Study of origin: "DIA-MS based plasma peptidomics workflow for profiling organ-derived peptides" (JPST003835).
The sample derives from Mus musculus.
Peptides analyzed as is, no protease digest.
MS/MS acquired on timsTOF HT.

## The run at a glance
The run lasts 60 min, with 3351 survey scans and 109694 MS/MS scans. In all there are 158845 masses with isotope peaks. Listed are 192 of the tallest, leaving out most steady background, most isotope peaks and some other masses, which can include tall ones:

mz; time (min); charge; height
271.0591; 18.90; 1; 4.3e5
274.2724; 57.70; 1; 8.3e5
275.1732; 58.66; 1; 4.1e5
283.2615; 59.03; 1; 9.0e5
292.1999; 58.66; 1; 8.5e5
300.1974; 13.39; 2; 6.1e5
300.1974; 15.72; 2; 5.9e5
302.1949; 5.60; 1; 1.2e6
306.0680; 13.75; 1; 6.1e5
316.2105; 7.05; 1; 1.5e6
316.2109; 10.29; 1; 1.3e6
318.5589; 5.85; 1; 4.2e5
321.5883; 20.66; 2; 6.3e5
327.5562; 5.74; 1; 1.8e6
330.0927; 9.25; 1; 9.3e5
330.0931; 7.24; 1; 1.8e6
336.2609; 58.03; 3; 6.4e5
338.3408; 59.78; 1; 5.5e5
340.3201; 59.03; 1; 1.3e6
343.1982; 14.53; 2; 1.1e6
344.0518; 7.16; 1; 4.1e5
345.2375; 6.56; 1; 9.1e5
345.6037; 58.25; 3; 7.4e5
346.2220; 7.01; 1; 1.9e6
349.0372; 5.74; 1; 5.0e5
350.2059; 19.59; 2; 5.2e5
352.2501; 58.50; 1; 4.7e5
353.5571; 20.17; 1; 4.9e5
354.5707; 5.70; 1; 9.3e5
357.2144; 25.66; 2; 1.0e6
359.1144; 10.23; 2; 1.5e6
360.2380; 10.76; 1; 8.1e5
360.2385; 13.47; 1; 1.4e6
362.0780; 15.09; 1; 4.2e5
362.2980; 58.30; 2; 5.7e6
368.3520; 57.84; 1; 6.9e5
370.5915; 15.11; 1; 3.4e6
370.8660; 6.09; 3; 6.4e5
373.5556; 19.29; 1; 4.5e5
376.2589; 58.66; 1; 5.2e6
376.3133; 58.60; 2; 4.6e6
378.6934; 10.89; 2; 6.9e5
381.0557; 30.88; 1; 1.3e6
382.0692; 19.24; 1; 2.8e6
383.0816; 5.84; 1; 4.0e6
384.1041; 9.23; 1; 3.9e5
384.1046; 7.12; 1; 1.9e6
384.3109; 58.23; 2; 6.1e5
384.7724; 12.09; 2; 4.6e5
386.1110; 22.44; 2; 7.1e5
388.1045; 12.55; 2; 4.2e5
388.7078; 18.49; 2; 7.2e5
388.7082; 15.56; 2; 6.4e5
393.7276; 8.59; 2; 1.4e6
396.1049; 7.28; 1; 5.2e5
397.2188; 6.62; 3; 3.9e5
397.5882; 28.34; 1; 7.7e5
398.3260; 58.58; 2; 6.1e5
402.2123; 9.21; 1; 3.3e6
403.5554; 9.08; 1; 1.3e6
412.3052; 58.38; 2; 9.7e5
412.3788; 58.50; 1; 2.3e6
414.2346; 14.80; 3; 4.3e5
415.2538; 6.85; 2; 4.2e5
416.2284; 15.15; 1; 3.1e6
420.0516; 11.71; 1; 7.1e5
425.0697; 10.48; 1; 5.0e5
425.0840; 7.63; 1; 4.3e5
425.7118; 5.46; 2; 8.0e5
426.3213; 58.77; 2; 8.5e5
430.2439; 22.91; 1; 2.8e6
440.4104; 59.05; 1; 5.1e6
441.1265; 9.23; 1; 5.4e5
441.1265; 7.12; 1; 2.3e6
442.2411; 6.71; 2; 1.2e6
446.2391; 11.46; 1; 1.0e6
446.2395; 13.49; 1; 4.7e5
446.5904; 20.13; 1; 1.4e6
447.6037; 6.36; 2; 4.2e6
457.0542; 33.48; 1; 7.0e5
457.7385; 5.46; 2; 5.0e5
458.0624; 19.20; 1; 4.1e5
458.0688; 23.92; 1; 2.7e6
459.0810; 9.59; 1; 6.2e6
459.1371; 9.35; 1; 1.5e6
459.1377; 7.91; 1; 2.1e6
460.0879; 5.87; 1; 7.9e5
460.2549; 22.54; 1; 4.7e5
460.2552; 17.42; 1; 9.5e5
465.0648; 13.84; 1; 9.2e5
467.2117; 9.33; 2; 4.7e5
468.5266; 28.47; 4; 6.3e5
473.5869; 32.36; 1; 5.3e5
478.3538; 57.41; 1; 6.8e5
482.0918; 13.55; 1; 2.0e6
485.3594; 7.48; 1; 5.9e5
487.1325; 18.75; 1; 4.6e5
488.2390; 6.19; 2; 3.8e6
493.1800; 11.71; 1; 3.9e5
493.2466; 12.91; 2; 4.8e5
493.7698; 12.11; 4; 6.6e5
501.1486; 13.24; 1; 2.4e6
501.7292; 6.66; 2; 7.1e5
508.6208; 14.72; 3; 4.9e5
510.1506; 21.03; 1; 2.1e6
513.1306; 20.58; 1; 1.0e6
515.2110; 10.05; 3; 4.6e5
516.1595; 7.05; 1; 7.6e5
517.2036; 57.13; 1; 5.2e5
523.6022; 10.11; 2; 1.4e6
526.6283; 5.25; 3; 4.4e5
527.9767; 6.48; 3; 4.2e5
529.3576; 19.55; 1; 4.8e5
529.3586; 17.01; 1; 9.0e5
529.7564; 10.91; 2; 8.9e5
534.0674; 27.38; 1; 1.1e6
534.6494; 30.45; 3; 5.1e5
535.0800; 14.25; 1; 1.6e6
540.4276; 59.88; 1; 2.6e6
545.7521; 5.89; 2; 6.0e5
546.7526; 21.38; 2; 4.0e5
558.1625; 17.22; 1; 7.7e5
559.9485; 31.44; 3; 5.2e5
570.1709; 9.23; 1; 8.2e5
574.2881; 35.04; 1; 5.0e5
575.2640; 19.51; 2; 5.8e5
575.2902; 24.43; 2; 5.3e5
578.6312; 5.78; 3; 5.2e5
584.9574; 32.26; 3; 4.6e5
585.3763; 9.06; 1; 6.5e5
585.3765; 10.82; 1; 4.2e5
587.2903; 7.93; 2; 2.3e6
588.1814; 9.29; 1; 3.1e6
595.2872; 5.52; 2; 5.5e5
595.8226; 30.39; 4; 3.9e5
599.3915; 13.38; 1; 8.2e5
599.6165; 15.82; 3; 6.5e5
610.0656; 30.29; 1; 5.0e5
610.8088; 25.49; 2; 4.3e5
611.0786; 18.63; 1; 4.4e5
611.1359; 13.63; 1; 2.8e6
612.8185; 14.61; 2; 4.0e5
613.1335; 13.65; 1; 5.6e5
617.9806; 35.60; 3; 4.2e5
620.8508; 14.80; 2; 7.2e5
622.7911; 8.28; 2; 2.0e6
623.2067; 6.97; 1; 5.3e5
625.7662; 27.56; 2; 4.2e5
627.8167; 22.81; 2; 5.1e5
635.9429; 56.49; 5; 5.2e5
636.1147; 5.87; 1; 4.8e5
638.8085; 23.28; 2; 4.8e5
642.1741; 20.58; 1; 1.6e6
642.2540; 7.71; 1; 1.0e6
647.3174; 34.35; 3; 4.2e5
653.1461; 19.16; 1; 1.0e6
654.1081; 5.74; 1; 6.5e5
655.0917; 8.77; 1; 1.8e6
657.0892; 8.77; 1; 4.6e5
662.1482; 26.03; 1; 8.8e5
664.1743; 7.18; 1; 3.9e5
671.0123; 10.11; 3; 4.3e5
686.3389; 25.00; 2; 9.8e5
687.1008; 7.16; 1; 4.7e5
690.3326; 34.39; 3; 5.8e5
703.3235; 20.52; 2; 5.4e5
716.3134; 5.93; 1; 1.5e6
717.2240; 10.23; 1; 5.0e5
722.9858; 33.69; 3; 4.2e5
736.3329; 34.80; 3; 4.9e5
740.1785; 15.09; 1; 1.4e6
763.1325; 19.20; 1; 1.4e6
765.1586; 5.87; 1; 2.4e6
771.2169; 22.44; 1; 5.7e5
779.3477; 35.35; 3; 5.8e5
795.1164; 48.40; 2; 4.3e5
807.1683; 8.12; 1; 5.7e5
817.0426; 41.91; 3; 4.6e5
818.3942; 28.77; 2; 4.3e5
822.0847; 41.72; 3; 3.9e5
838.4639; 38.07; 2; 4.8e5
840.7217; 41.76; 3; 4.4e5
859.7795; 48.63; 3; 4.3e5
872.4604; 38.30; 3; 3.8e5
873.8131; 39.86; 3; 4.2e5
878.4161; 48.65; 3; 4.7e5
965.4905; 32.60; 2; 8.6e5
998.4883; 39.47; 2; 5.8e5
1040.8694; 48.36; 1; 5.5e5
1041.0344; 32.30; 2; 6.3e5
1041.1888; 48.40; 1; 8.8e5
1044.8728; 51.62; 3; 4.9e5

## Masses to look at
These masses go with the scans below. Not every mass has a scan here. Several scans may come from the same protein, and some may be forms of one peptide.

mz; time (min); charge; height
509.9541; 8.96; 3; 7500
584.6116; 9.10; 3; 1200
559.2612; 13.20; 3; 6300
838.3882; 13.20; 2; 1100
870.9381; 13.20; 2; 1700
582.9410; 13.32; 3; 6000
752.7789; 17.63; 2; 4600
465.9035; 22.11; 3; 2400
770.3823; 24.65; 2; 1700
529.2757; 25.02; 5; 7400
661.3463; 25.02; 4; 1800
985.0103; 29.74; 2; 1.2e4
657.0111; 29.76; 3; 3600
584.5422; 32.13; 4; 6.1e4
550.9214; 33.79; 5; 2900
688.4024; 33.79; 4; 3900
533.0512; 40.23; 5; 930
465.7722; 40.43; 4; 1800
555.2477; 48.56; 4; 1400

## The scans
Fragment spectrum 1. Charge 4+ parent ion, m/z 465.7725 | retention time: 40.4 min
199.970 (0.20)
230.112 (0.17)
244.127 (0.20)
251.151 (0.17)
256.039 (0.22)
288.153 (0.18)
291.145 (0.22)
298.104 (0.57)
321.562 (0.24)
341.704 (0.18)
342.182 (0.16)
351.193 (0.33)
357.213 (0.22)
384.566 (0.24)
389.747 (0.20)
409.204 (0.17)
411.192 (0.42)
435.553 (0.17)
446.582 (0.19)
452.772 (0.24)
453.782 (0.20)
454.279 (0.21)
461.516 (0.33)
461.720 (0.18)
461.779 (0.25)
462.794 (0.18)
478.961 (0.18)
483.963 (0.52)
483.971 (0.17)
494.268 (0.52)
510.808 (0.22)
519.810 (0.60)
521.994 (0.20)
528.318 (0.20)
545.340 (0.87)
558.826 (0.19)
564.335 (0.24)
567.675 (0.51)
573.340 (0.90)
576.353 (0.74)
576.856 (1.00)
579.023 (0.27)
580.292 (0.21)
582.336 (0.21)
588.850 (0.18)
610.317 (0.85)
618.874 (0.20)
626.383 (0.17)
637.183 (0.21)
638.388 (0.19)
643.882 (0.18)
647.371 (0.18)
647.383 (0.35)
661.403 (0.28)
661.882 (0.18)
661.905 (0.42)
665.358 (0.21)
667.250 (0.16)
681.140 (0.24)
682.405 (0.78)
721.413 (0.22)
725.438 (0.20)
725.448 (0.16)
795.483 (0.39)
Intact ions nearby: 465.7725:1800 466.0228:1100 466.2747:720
Proposed peptide: not identified

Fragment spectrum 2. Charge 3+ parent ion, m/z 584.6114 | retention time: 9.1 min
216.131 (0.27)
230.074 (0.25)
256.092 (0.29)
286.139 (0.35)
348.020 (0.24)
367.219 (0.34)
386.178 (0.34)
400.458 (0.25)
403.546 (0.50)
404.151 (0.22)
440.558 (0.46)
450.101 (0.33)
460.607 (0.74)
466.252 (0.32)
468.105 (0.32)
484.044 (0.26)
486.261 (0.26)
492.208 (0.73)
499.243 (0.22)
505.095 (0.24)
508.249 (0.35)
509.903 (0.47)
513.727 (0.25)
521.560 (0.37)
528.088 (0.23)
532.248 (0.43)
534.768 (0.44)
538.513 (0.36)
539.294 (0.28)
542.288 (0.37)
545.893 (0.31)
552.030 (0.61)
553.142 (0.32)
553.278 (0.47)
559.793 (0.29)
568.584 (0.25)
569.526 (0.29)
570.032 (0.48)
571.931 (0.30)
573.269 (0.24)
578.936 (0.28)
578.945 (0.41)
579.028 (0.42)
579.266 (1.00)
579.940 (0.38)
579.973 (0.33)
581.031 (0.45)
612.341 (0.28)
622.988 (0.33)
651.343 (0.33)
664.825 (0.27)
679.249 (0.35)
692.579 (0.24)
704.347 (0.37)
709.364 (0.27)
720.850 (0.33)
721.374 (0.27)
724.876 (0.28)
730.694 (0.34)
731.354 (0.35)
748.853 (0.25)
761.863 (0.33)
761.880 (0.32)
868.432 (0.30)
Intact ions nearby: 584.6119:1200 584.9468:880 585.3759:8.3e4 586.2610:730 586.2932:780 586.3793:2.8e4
Proposed peptide: GGDFTRHNGTGGRSIYG
Confidence in the match: fairly high
Alternatives: n/a
Source protein: Peptidyl-prolyl cis-trans isomerase A (Ppia, P17742)
Ions assigned: {"230.074": "b3+", "386.178": "b7++", "513.727": "b10-NH3++", "578.936": "precursor-NH3+++", "579.266": "b12++", "709.364": "y7+", "748.853": "b15-NH3++", "761.880": "y14++"}

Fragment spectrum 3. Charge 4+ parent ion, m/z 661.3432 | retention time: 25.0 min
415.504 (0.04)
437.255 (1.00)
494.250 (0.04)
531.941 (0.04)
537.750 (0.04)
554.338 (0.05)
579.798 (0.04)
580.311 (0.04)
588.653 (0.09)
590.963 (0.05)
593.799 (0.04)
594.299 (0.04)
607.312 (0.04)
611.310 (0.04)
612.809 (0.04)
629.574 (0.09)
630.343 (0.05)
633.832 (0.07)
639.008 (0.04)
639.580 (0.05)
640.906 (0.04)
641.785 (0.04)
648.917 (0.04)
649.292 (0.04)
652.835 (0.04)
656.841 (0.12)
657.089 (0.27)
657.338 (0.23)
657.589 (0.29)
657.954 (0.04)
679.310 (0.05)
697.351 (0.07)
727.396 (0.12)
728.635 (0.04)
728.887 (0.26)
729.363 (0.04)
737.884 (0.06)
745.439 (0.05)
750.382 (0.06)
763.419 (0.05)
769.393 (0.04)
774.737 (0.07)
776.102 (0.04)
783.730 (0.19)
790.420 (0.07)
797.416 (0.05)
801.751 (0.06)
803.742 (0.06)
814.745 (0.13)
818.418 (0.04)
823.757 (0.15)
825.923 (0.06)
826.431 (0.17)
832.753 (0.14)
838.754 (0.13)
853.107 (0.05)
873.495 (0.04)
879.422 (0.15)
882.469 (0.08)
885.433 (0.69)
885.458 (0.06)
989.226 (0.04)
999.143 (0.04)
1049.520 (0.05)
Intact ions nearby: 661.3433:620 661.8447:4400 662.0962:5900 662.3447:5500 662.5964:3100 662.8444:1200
Proposed peptide: SLYRTEELGHPRSQDYRLFFK
Confidence in the match: high
Alternatives: n/a
Source protein: Inorganic pyrophosphatase 2, mitochondrial (Ppa2, Q91VM9)
Ions assigned: {"437.255": "y6++", "531.941": "y12+++", "554.338": "y4+", "588.653": "y14+++", "593.799": "b10++", "594.299": "b10++ 13C", "611.310": "y19++++", "639.580": "y20++++", "656.841": "precursor-H2O++++", "657.089": "precursor-NH3++++", "657.338": "precursor-NH3++++ 13C", "657.589": "precursor-NH3++++ 13C2", "728.887": "y11++", "750.382": "b6+", "783.730": "b19+++", "797.416": "y12++", "814.745": "y19+++", "825.923": "y13++", "832.753": "b20+++", "873.495": "y6+", "879.422": "b7+", "882.469": "y14++", "885.433": "b15++", "1049.520": "b9+"}

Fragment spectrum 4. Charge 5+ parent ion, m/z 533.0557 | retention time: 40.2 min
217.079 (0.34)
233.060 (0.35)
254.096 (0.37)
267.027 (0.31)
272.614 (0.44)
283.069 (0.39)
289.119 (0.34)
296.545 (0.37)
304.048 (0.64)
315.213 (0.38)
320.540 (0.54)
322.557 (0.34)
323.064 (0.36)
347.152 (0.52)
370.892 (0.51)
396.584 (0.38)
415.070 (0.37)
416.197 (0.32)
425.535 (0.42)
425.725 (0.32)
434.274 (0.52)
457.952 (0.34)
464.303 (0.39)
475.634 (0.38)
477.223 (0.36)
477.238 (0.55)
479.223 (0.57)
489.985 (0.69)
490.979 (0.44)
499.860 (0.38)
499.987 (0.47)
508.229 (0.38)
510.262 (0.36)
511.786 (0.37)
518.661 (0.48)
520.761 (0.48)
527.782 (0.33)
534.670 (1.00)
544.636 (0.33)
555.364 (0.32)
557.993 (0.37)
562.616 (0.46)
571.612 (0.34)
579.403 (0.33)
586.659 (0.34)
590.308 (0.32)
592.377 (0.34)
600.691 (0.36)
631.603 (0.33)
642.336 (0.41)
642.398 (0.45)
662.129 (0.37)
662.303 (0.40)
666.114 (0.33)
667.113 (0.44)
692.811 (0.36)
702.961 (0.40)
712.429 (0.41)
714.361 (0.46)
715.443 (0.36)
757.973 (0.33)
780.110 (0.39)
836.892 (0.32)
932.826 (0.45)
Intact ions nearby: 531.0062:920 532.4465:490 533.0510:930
Proposed peptide: unidentified

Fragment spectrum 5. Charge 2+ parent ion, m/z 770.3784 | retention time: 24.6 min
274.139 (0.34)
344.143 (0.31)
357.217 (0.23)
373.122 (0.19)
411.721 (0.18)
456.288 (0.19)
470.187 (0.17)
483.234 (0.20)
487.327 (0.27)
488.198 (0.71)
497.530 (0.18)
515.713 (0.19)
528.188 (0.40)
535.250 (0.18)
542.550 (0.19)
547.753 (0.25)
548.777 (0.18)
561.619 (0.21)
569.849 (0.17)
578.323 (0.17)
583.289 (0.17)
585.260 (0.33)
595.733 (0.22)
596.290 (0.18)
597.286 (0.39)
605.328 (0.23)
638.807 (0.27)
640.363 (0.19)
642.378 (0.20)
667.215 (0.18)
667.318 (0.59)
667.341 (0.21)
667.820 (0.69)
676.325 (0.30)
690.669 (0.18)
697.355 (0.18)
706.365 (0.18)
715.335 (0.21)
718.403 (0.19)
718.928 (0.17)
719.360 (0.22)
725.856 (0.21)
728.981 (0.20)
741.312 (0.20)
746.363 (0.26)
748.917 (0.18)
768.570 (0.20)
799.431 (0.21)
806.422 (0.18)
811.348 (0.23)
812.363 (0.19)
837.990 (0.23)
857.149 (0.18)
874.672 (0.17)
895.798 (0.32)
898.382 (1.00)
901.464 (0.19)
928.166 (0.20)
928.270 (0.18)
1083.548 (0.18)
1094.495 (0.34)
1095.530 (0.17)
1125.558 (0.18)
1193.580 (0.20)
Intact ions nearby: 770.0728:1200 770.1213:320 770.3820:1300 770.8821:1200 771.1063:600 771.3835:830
Proposed peptide: (+42.01)-SDKDPPESPVVTGVA
Confidence in the match: fairly high
Alternatives: n/a
Source protein: Protein FAM114A2 (Fam114a2, Q8VE88)
Ions assigned: {"470.187": "b4-H2O+", "488.198": "b4+", "547.753": "b10++", "585.260": "b5+", "597.286": "b11++", "638.807": "b12-H2O++", "642.378": "y7+", "667.318": "b13-H2O++", "667.820": "b13-NH3++", "676.325": "b13++", "697.355": "y14-NH3++", "725.856": "b14++", "811.348": "b7+", "898.382": "b8+", "1094.495": "b10+", "1193.580": "b11+"}

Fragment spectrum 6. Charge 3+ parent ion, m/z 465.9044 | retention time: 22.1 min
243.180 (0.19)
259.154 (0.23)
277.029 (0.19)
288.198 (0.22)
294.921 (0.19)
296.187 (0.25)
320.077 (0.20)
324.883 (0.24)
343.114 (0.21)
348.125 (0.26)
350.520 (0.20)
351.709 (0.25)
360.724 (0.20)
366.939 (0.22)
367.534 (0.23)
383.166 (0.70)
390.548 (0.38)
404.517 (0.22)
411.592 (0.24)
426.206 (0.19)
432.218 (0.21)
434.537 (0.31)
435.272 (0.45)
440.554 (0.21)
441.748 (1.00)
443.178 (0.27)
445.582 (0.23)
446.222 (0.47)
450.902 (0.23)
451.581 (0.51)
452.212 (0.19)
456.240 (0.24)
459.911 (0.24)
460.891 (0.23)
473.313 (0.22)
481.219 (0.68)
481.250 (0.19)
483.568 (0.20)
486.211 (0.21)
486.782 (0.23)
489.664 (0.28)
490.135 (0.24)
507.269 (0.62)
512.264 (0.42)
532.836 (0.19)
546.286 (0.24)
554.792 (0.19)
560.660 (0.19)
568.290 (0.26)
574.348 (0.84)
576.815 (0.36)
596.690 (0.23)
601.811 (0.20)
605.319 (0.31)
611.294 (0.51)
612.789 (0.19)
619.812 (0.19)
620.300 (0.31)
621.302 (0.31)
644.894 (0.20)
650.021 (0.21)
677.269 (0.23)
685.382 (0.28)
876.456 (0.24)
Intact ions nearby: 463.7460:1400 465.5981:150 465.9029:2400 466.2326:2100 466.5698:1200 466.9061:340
Proposed peptide: (-17.03)-QDRMYQRFLR
Confidence in the match: high
Alternatives: n/a
Source protein: Ribonuclease 4 (Rnase4, Q9JJH1)
Ions assigned: {"288.198": "y2+", "296.187": "y4++", "351.709": "y5-NH3++", "383.166": "b3+", "390.548": "y8+++", "435.272": "y3+", "441.748": "y6++", "481.219": "b7++", "507.269": "y7++", "574.348": "y4-NH3+", "576.815": "y8-NH3++", "611.294": "b9++", "677.269": "b5+"}

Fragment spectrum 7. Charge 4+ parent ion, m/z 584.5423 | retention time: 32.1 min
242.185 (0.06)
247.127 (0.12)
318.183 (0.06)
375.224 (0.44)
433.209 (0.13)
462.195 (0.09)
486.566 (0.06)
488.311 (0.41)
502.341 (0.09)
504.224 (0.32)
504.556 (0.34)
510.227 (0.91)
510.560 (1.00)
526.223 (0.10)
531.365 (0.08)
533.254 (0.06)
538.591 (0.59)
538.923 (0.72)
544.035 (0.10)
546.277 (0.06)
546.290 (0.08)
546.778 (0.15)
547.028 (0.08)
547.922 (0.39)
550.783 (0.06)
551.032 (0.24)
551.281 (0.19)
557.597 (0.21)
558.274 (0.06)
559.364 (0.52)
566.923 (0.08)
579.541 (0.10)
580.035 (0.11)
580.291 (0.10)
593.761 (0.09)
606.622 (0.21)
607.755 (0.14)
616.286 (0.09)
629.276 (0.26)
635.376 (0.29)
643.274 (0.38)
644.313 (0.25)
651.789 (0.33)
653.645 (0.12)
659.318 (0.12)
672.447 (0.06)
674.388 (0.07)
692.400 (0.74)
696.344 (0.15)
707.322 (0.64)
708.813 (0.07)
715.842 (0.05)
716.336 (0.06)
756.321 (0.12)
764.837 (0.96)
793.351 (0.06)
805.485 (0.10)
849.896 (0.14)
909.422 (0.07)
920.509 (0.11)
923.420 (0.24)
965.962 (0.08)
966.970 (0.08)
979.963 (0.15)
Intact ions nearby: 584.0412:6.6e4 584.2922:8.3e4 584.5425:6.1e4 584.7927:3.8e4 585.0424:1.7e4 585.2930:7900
Proposed peptide: MCRQCFRQYAKDIGFIKLD
Confidence in the match: fairly high
Alternatives: n/a
Source protein: Small ribosomal subunit protein uS14 (Rps29, P62274)
Ions assigned: {"247.127": "y2+", "375.224": "y3+", "488.311": "y4+", "580.035": "precursor-H2O++++", "580.291": "precursor-NH3++++", "635.376": "y5+", "674.388": "y6-H2O+", "692.400": "y6+", "805.485": "y7+", "920.509": "y8+"}

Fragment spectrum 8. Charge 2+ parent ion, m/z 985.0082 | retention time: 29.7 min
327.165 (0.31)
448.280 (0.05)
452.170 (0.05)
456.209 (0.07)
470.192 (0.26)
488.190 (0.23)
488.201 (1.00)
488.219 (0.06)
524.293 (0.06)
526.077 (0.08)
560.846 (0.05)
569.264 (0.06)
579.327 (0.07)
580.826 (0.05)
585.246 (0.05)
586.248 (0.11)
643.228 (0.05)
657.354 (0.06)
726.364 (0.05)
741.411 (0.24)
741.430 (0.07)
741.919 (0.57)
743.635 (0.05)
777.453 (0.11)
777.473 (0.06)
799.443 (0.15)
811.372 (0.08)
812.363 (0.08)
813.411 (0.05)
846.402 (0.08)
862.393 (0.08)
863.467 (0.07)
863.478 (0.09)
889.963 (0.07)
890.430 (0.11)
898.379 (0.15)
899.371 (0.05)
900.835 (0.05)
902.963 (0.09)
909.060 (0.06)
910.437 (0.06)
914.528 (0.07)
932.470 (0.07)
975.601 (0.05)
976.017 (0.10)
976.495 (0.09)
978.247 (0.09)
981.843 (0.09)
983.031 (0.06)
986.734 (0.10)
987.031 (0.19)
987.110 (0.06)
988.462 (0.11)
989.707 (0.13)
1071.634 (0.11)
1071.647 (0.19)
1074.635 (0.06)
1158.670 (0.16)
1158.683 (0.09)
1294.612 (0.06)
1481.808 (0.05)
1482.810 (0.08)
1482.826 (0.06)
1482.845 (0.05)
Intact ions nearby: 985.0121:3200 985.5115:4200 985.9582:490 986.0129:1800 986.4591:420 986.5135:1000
Compared with scan 5, this peptide measures about 429.26 Da heavier. Recurring here: scan 5's b4+, b5+ and b8+. Shifted by that mass: that scan's y7+ to 1071.647 (y11+ here).
Proposed peptide: (+42.01)-SDKDPPESPVVTGVASTLK
Confidence in the match: fairly high
Alternatives: n/a
Source protein: Protein FAM114A2 (Fam114a2, Q8VE88)
Ions assigned: {"448.280": "y4+", "456.209": "internal DKDP", "470.192": "b4-H2O+", "488.201": "b4+", "585.246": "b5+", "741.411": "y15++", "846.402": "b17-H2O++", "898.379": "b8+", "902.963": "b18-H2O++", "976.017": "precursor-H2O++", "976.495": "precursor-NH3++", "1071.647": "y11+", "1158.670": "y12+", "1294.612": "b12+", "1481.808": "y15+", "1482.810": "y15+ 13C"}

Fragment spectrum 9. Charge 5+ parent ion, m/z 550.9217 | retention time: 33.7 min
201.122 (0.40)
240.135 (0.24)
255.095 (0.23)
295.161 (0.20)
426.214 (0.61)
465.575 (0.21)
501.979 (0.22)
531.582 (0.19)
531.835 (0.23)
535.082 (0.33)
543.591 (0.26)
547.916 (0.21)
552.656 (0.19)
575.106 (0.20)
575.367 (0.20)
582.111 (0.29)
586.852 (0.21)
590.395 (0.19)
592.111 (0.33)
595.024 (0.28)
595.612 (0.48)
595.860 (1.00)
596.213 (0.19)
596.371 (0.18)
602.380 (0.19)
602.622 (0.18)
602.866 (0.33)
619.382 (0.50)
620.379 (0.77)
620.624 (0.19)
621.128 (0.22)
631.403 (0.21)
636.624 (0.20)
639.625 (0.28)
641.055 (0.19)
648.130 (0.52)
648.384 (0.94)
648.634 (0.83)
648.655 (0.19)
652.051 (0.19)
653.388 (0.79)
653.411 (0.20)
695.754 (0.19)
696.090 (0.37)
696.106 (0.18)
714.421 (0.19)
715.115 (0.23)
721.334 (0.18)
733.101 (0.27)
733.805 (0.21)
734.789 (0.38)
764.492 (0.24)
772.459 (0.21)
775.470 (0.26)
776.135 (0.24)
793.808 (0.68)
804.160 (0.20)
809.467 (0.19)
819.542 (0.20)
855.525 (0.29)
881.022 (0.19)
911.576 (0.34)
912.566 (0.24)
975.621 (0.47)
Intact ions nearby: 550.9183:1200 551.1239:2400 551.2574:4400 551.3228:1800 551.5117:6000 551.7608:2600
Proposed peptide: (+42.01)-TEVGWWKLTFLRKKKSTPKVLY
Confidence in the match: fairly high
Alternatives: n/a
Source protein: Proline-rich protein 15-like protein (Prr15l, Q8JZM2)
Ions assigned: {"255.095": "b2-H2O+", "295.161": "y2+", "596.371": "y10++", "619.382": "y5+", "793.808": "y19+++", "911.576": "y15++", "975.621": "y16++"}

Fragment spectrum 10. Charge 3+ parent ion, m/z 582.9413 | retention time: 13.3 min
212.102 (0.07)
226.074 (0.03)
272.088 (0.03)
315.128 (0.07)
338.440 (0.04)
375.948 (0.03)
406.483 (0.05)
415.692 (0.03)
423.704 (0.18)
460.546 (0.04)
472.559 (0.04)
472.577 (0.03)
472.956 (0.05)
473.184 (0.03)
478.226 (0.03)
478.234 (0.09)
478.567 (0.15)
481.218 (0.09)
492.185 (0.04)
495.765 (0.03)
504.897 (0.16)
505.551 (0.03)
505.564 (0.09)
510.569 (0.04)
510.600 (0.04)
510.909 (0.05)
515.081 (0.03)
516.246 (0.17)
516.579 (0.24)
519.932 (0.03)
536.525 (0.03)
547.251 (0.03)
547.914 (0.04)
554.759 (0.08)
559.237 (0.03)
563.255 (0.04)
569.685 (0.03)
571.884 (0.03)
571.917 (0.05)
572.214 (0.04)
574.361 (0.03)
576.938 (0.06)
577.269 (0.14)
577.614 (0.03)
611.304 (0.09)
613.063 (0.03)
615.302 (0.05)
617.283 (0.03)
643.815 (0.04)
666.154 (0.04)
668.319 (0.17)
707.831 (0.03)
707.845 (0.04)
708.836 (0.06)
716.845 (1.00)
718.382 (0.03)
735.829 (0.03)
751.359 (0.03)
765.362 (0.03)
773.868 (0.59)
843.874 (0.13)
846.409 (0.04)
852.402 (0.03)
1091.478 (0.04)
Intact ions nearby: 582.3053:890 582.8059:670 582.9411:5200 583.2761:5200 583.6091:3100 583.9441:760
Proposed peptide: AENPNLFDDRENKGQ
Confidence in the match: high
Alternatives: n/a
Source protein: Proline-rich protein 15-like protein (Prr15l, Q8JZM2)
Ions assigned: {"212.102": "internal NP", "315.128": "b3+", "423.704": "y7++", "478.234": "y12+++", "478.567": "y12+++ 13C", "481.218": "y8++", "516.246": "y13+++", "516.579": "y13+++ 13C", "554.759": "y9++", "576.938": "precursor-H2O+++", "577.269": "precursor-NH3+++", "611.304": "y10++", "668.319": "y11++", "707.845": "y12-H2O++", "716.845": "y12++", "765.362": "y13-NH3++", "773.868": "y13++", "846.409": "y7+", "1091.478": "y9-NH3+"}

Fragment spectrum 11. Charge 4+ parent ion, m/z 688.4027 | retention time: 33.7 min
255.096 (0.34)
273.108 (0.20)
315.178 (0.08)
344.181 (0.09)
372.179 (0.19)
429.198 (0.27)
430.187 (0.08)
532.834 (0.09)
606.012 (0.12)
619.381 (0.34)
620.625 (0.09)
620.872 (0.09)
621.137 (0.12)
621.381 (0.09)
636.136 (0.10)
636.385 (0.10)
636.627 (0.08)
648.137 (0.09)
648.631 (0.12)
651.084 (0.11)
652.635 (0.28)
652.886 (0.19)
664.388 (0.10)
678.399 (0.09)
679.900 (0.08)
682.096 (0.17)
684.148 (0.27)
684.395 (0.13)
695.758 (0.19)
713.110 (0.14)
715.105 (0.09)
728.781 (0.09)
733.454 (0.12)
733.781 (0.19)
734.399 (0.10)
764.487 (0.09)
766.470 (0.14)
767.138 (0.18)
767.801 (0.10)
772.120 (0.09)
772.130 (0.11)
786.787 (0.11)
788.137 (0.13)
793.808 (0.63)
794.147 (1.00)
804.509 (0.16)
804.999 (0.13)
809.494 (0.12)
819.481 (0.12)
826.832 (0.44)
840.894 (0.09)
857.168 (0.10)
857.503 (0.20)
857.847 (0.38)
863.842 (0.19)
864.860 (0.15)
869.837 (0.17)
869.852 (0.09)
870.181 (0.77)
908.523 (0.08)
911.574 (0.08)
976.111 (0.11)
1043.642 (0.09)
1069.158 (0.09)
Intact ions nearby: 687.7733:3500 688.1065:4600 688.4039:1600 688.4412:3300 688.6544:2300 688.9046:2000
The same neutral mass as scan 9, in a different charge state and at about the same time. Shared peaks include that scan's y5+, y15++ and y19+++.
Proposed peptide: (+42.01)-TEVGWWKLTFLRKKKSTPKVLY
Confidence in the match: fairly high
Alternatives: n/a
Source protein: Proline-rich protein 15-like protein (Prr15l, Q8JZM2)
Ions assigned: {"255.096": "b2-H2O+", "273.108": "b2+", "344.181": "a3+", "372.179": "b3+", "429.198": "b4+", "430.187": "internal GWW", "606.012": "b14+++", "619.381": "y5+", "652.635": "y21++++", "652.886": "y21++++ 13C", "684.148": "precursor-NH3++++", "684.395": "precursor-NH3++++ 13C", "793.808": "y19+++", "794.147": "y19+++ 13C", "804.509": "y13++", "819.481": "b20+++", "826.832": "y20+++", "857.168": "b21+++", "857.503": "b21+++ 13C", "869.837": "y21+++", "908.523": "b14++", "911.574": "y15++"}

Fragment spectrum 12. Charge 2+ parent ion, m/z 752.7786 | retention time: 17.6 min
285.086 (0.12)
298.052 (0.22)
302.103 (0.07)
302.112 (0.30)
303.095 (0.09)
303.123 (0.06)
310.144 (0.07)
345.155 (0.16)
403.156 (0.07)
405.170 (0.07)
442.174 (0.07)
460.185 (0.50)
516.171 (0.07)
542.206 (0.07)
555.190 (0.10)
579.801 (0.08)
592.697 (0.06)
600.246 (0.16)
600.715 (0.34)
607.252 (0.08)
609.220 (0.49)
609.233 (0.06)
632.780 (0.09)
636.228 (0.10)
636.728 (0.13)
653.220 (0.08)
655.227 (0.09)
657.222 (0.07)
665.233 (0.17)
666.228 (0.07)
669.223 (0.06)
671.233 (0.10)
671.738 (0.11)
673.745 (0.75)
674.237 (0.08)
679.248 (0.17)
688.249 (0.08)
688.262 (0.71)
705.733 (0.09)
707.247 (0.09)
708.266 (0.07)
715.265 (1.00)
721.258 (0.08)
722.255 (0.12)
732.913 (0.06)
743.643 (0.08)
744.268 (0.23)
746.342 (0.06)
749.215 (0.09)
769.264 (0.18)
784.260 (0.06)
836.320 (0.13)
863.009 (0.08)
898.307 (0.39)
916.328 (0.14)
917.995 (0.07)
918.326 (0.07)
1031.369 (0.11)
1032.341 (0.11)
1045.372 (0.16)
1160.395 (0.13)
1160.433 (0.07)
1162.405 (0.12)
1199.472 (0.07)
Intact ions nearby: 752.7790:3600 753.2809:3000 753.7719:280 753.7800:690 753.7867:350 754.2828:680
Proposed peptide: unassigned

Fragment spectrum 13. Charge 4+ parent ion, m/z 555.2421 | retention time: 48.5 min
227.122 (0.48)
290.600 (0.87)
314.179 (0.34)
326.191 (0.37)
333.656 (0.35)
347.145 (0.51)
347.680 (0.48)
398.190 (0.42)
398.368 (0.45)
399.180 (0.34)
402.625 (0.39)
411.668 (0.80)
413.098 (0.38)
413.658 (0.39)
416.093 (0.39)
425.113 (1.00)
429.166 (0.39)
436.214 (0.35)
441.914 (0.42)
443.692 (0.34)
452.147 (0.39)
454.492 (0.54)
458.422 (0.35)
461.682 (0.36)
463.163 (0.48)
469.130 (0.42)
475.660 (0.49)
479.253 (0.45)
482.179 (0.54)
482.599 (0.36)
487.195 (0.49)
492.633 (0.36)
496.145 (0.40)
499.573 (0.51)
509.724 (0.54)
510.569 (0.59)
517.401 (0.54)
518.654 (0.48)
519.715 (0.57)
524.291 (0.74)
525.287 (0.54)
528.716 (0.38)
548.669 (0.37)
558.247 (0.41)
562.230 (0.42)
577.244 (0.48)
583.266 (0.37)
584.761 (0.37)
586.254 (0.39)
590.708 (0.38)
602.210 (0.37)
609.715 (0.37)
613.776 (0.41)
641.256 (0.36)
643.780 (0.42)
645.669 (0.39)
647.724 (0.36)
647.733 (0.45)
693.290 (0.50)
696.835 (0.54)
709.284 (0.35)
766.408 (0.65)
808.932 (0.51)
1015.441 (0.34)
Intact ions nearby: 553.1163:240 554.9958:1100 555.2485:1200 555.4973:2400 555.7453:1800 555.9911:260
Proposed peptide: not identified

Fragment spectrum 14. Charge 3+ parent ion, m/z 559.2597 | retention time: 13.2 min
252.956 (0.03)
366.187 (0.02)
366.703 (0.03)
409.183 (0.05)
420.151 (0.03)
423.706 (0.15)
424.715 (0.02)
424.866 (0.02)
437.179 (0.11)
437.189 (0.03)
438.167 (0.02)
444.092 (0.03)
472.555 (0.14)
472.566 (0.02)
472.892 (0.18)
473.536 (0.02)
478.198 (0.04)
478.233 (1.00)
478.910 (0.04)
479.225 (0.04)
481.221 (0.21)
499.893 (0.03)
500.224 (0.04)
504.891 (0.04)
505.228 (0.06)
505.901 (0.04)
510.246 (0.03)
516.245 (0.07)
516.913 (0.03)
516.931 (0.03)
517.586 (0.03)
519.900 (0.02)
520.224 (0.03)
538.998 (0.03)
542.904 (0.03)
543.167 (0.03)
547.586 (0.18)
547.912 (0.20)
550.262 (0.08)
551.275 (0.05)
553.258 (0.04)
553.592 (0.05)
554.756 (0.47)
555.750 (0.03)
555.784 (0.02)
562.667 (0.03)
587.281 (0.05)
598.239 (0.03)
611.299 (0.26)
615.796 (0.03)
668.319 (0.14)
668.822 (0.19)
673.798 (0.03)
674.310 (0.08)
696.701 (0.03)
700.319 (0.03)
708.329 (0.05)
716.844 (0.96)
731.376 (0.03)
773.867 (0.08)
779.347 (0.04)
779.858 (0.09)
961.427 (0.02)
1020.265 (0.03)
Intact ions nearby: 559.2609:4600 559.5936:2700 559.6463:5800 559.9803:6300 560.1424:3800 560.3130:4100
Compared with scan 10, this peptide measures about 71.04 Da lighter. Shared peaks include scan 10's y8++, y9++, y10++, y11++, y12++, y12+++, y13++ and y13+++.
Proposed peptide: ENPNLFDDRENKGQ
Confidence in the match: high
Alternatives: n/a
Source protein: Proline-rich protein 15-like protein (Prr15l, Q8JZM2)
Ions assigned: {"366.187": "y6++", "423.706": "y7++", "437.179": "b4-H2O+", "438.167": "b4-NH3+", "478.233": "y12+++", "481.221": "y8++", "516.245": "y13+++", "550.262": "b5-H2O+", "553.258": "precursor-H2O+++", "553.592": "precursor-NH3+++", "554.756": "y9++", "587.281": "internal PNLFD", "611.299": "y10++", "668.319": "y11++", "668.822": "y11++ 13C", "708.329": "y12-NH3++", "716.844": "y12++", "731.376": "y6+", "773.867": "y13++", "961.427": "y8+"}

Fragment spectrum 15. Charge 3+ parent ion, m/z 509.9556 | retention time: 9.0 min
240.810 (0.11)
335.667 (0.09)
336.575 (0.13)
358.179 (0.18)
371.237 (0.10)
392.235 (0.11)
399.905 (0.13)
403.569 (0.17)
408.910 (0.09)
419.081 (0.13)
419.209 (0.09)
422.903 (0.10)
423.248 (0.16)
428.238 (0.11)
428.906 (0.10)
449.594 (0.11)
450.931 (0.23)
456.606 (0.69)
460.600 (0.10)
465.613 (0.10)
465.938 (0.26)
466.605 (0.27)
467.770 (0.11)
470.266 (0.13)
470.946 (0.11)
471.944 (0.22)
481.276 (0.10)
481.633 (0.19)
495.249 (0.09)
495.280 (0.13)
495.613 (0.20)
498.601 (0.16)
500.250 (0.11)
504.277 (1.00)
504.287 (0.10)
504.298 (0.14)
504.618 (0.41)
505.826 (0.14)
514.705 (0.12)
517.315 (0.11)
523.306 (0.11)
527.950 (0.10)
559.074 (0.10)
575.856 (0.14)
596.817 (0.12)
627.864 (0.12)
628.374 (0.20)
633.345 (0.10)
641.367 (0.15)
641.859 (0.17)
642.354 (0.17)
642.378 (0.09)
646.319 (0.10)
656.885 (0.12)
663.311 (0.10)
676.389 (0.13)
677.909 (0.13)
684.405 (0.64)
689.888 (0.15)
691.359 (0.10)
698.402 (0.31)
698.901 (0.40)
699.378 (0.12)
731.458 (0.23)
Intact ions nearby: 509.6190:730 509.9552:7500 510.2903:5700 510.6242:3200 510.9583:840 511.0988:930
Proposed peptide: SNRHGLIRKYGLN
Confidence in the match: fairly high
Alternatives: n/a
Source protein: Small ribosomal subunit protein uS14 (Rps29, P62274)
Ions assigned: {"358.179": "b3+", "467.770": "b8++", "495.249": "b4+", "504.277": "precursor-NH3+++", "517.315": "y9++", "523.306": "b9-NH3++", "633.345": "b11-NH3++", "641.859": "b11++", "689.888": "b12-NH3++", "698.402": "b12++", "698.901": "b12++ 13C"}

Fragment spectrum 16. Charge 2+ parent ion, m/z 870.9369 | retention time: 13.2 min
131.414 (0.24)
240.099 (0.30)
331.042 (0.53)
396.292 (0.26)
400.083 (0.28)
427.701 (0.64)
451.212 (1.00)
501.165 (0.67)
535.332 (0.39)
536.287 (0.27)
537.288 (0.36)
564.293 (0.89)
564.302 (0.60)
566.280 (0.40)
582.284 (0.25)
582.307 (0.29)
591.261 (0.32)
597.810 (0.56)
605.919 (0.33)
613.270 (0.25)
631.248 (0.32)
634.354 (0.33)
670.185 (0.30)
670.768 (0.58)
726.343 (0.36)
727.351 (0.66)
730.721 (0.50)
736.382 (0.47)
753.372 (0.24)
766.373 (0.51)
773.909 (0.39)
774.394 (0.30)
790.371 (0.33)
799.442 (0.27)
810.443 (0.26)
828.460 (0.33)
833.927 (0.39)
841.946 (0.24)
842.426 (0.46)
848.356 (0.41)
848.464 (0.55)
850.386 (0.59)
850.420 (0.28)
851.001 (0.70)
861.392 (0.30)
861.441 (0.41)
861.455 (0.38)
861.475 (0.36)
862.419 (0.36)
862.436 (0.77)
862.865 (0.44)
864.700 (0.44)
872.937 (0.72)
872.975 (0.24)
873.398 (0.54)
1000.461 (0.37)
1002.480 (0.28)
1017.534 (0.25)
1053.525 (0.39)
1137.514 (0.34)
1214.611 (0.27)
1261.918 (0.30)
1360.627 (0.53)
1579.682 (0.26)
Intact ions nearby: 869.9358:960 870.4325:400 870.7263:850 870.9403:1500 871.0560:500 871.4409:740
Proposed peptide: GHQQLYWSHPRKFG
Confidence in the match: high
Alternatives: n/a
Source protein: Small ribosomal subunit protein uS14 (Rps29, P62274)
Ions assigned: {"451.212": "b4+", "564.293": "b5+", "727.351": "b6+", "773.909": "y12++", "810.443": "y7-H2O+", "828.460": "y7+", "833.927": "y13-NH3++", "842.426": "y13++", "862.419": "precursor-NH3++", "1000.461": "b8+", "1137.514": "b9+"}

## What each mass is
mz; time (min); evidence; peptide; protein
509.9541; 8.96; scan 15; SNRHGLIRKYGLN; Rps29
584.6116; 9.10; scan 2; GGDFTRHNGTGGRSIYG; Ppia
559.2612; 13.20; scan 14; ENPNLFDDRENKGQ; Prr15l
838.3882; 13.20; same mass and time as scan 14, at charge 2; ENPNLFDDRENKGQ; Prr15l
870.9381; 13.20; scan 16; GHQQLYWSHPRKFG; Rps29
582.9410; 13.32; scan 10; AENPNLFDDRENKGQ; Prr15l
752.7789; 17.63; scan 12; no label; -
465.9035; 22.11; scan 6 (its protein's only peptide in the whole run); (-17.03)-QDRMYQRFLR; Rnase4 (rests on one peptide)
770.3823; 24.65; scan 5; (+42.01)-SDKDPPESPVVTGVA; Fam114a2
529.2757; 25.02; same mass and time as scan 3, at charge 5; SLYRTEELGHPRSQDYRLFFK; Ppa2
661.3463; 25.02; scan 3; SLYRTEELGHPRSQDYRLFFK; Ppa2
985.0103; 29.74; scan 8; (+42.01)-SDKDPPESPVVTGVASTLK; Fam114a2
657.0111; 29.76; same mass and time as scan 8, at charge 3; (+42.01)-SDKDPPESPVVTGVASTLK; Fam114a2
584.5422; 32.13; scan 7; MCRQCFRQYAKDIGFIKLD; Rps29
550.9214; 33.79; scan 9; (+42.01)-TEVGWWKLTFLRKKKSTPKVLY; Prr15l
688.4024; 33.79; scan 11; (+42.01)-TEVGWWKLTFLRKKKSTPKVLY; Prr15l
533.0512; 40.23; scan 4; no label; -
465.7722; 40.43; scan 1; no label; -
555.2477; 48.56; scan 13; no label; -

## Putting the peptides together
- Scans 5 and 8: 2 peptides of Protein FAM114A2 (Fam114a2, Q8VE88). These scans cover residues 2-20 of its 497 residues.
- Scans 7, 15 and 16: 3 peptides of Small ribosomal subunit protein uS14 (Rps29, P62274). These scans cover residues 2-15 and 25-56 of its 56 residues.
- Scans 9, 10, 11 and 14: 3 peptides of Proline-rich protein 15-like protein (Prr15l, Q8JZM2). These scans cover residues 2-23 and 86-100 of its 100 residues.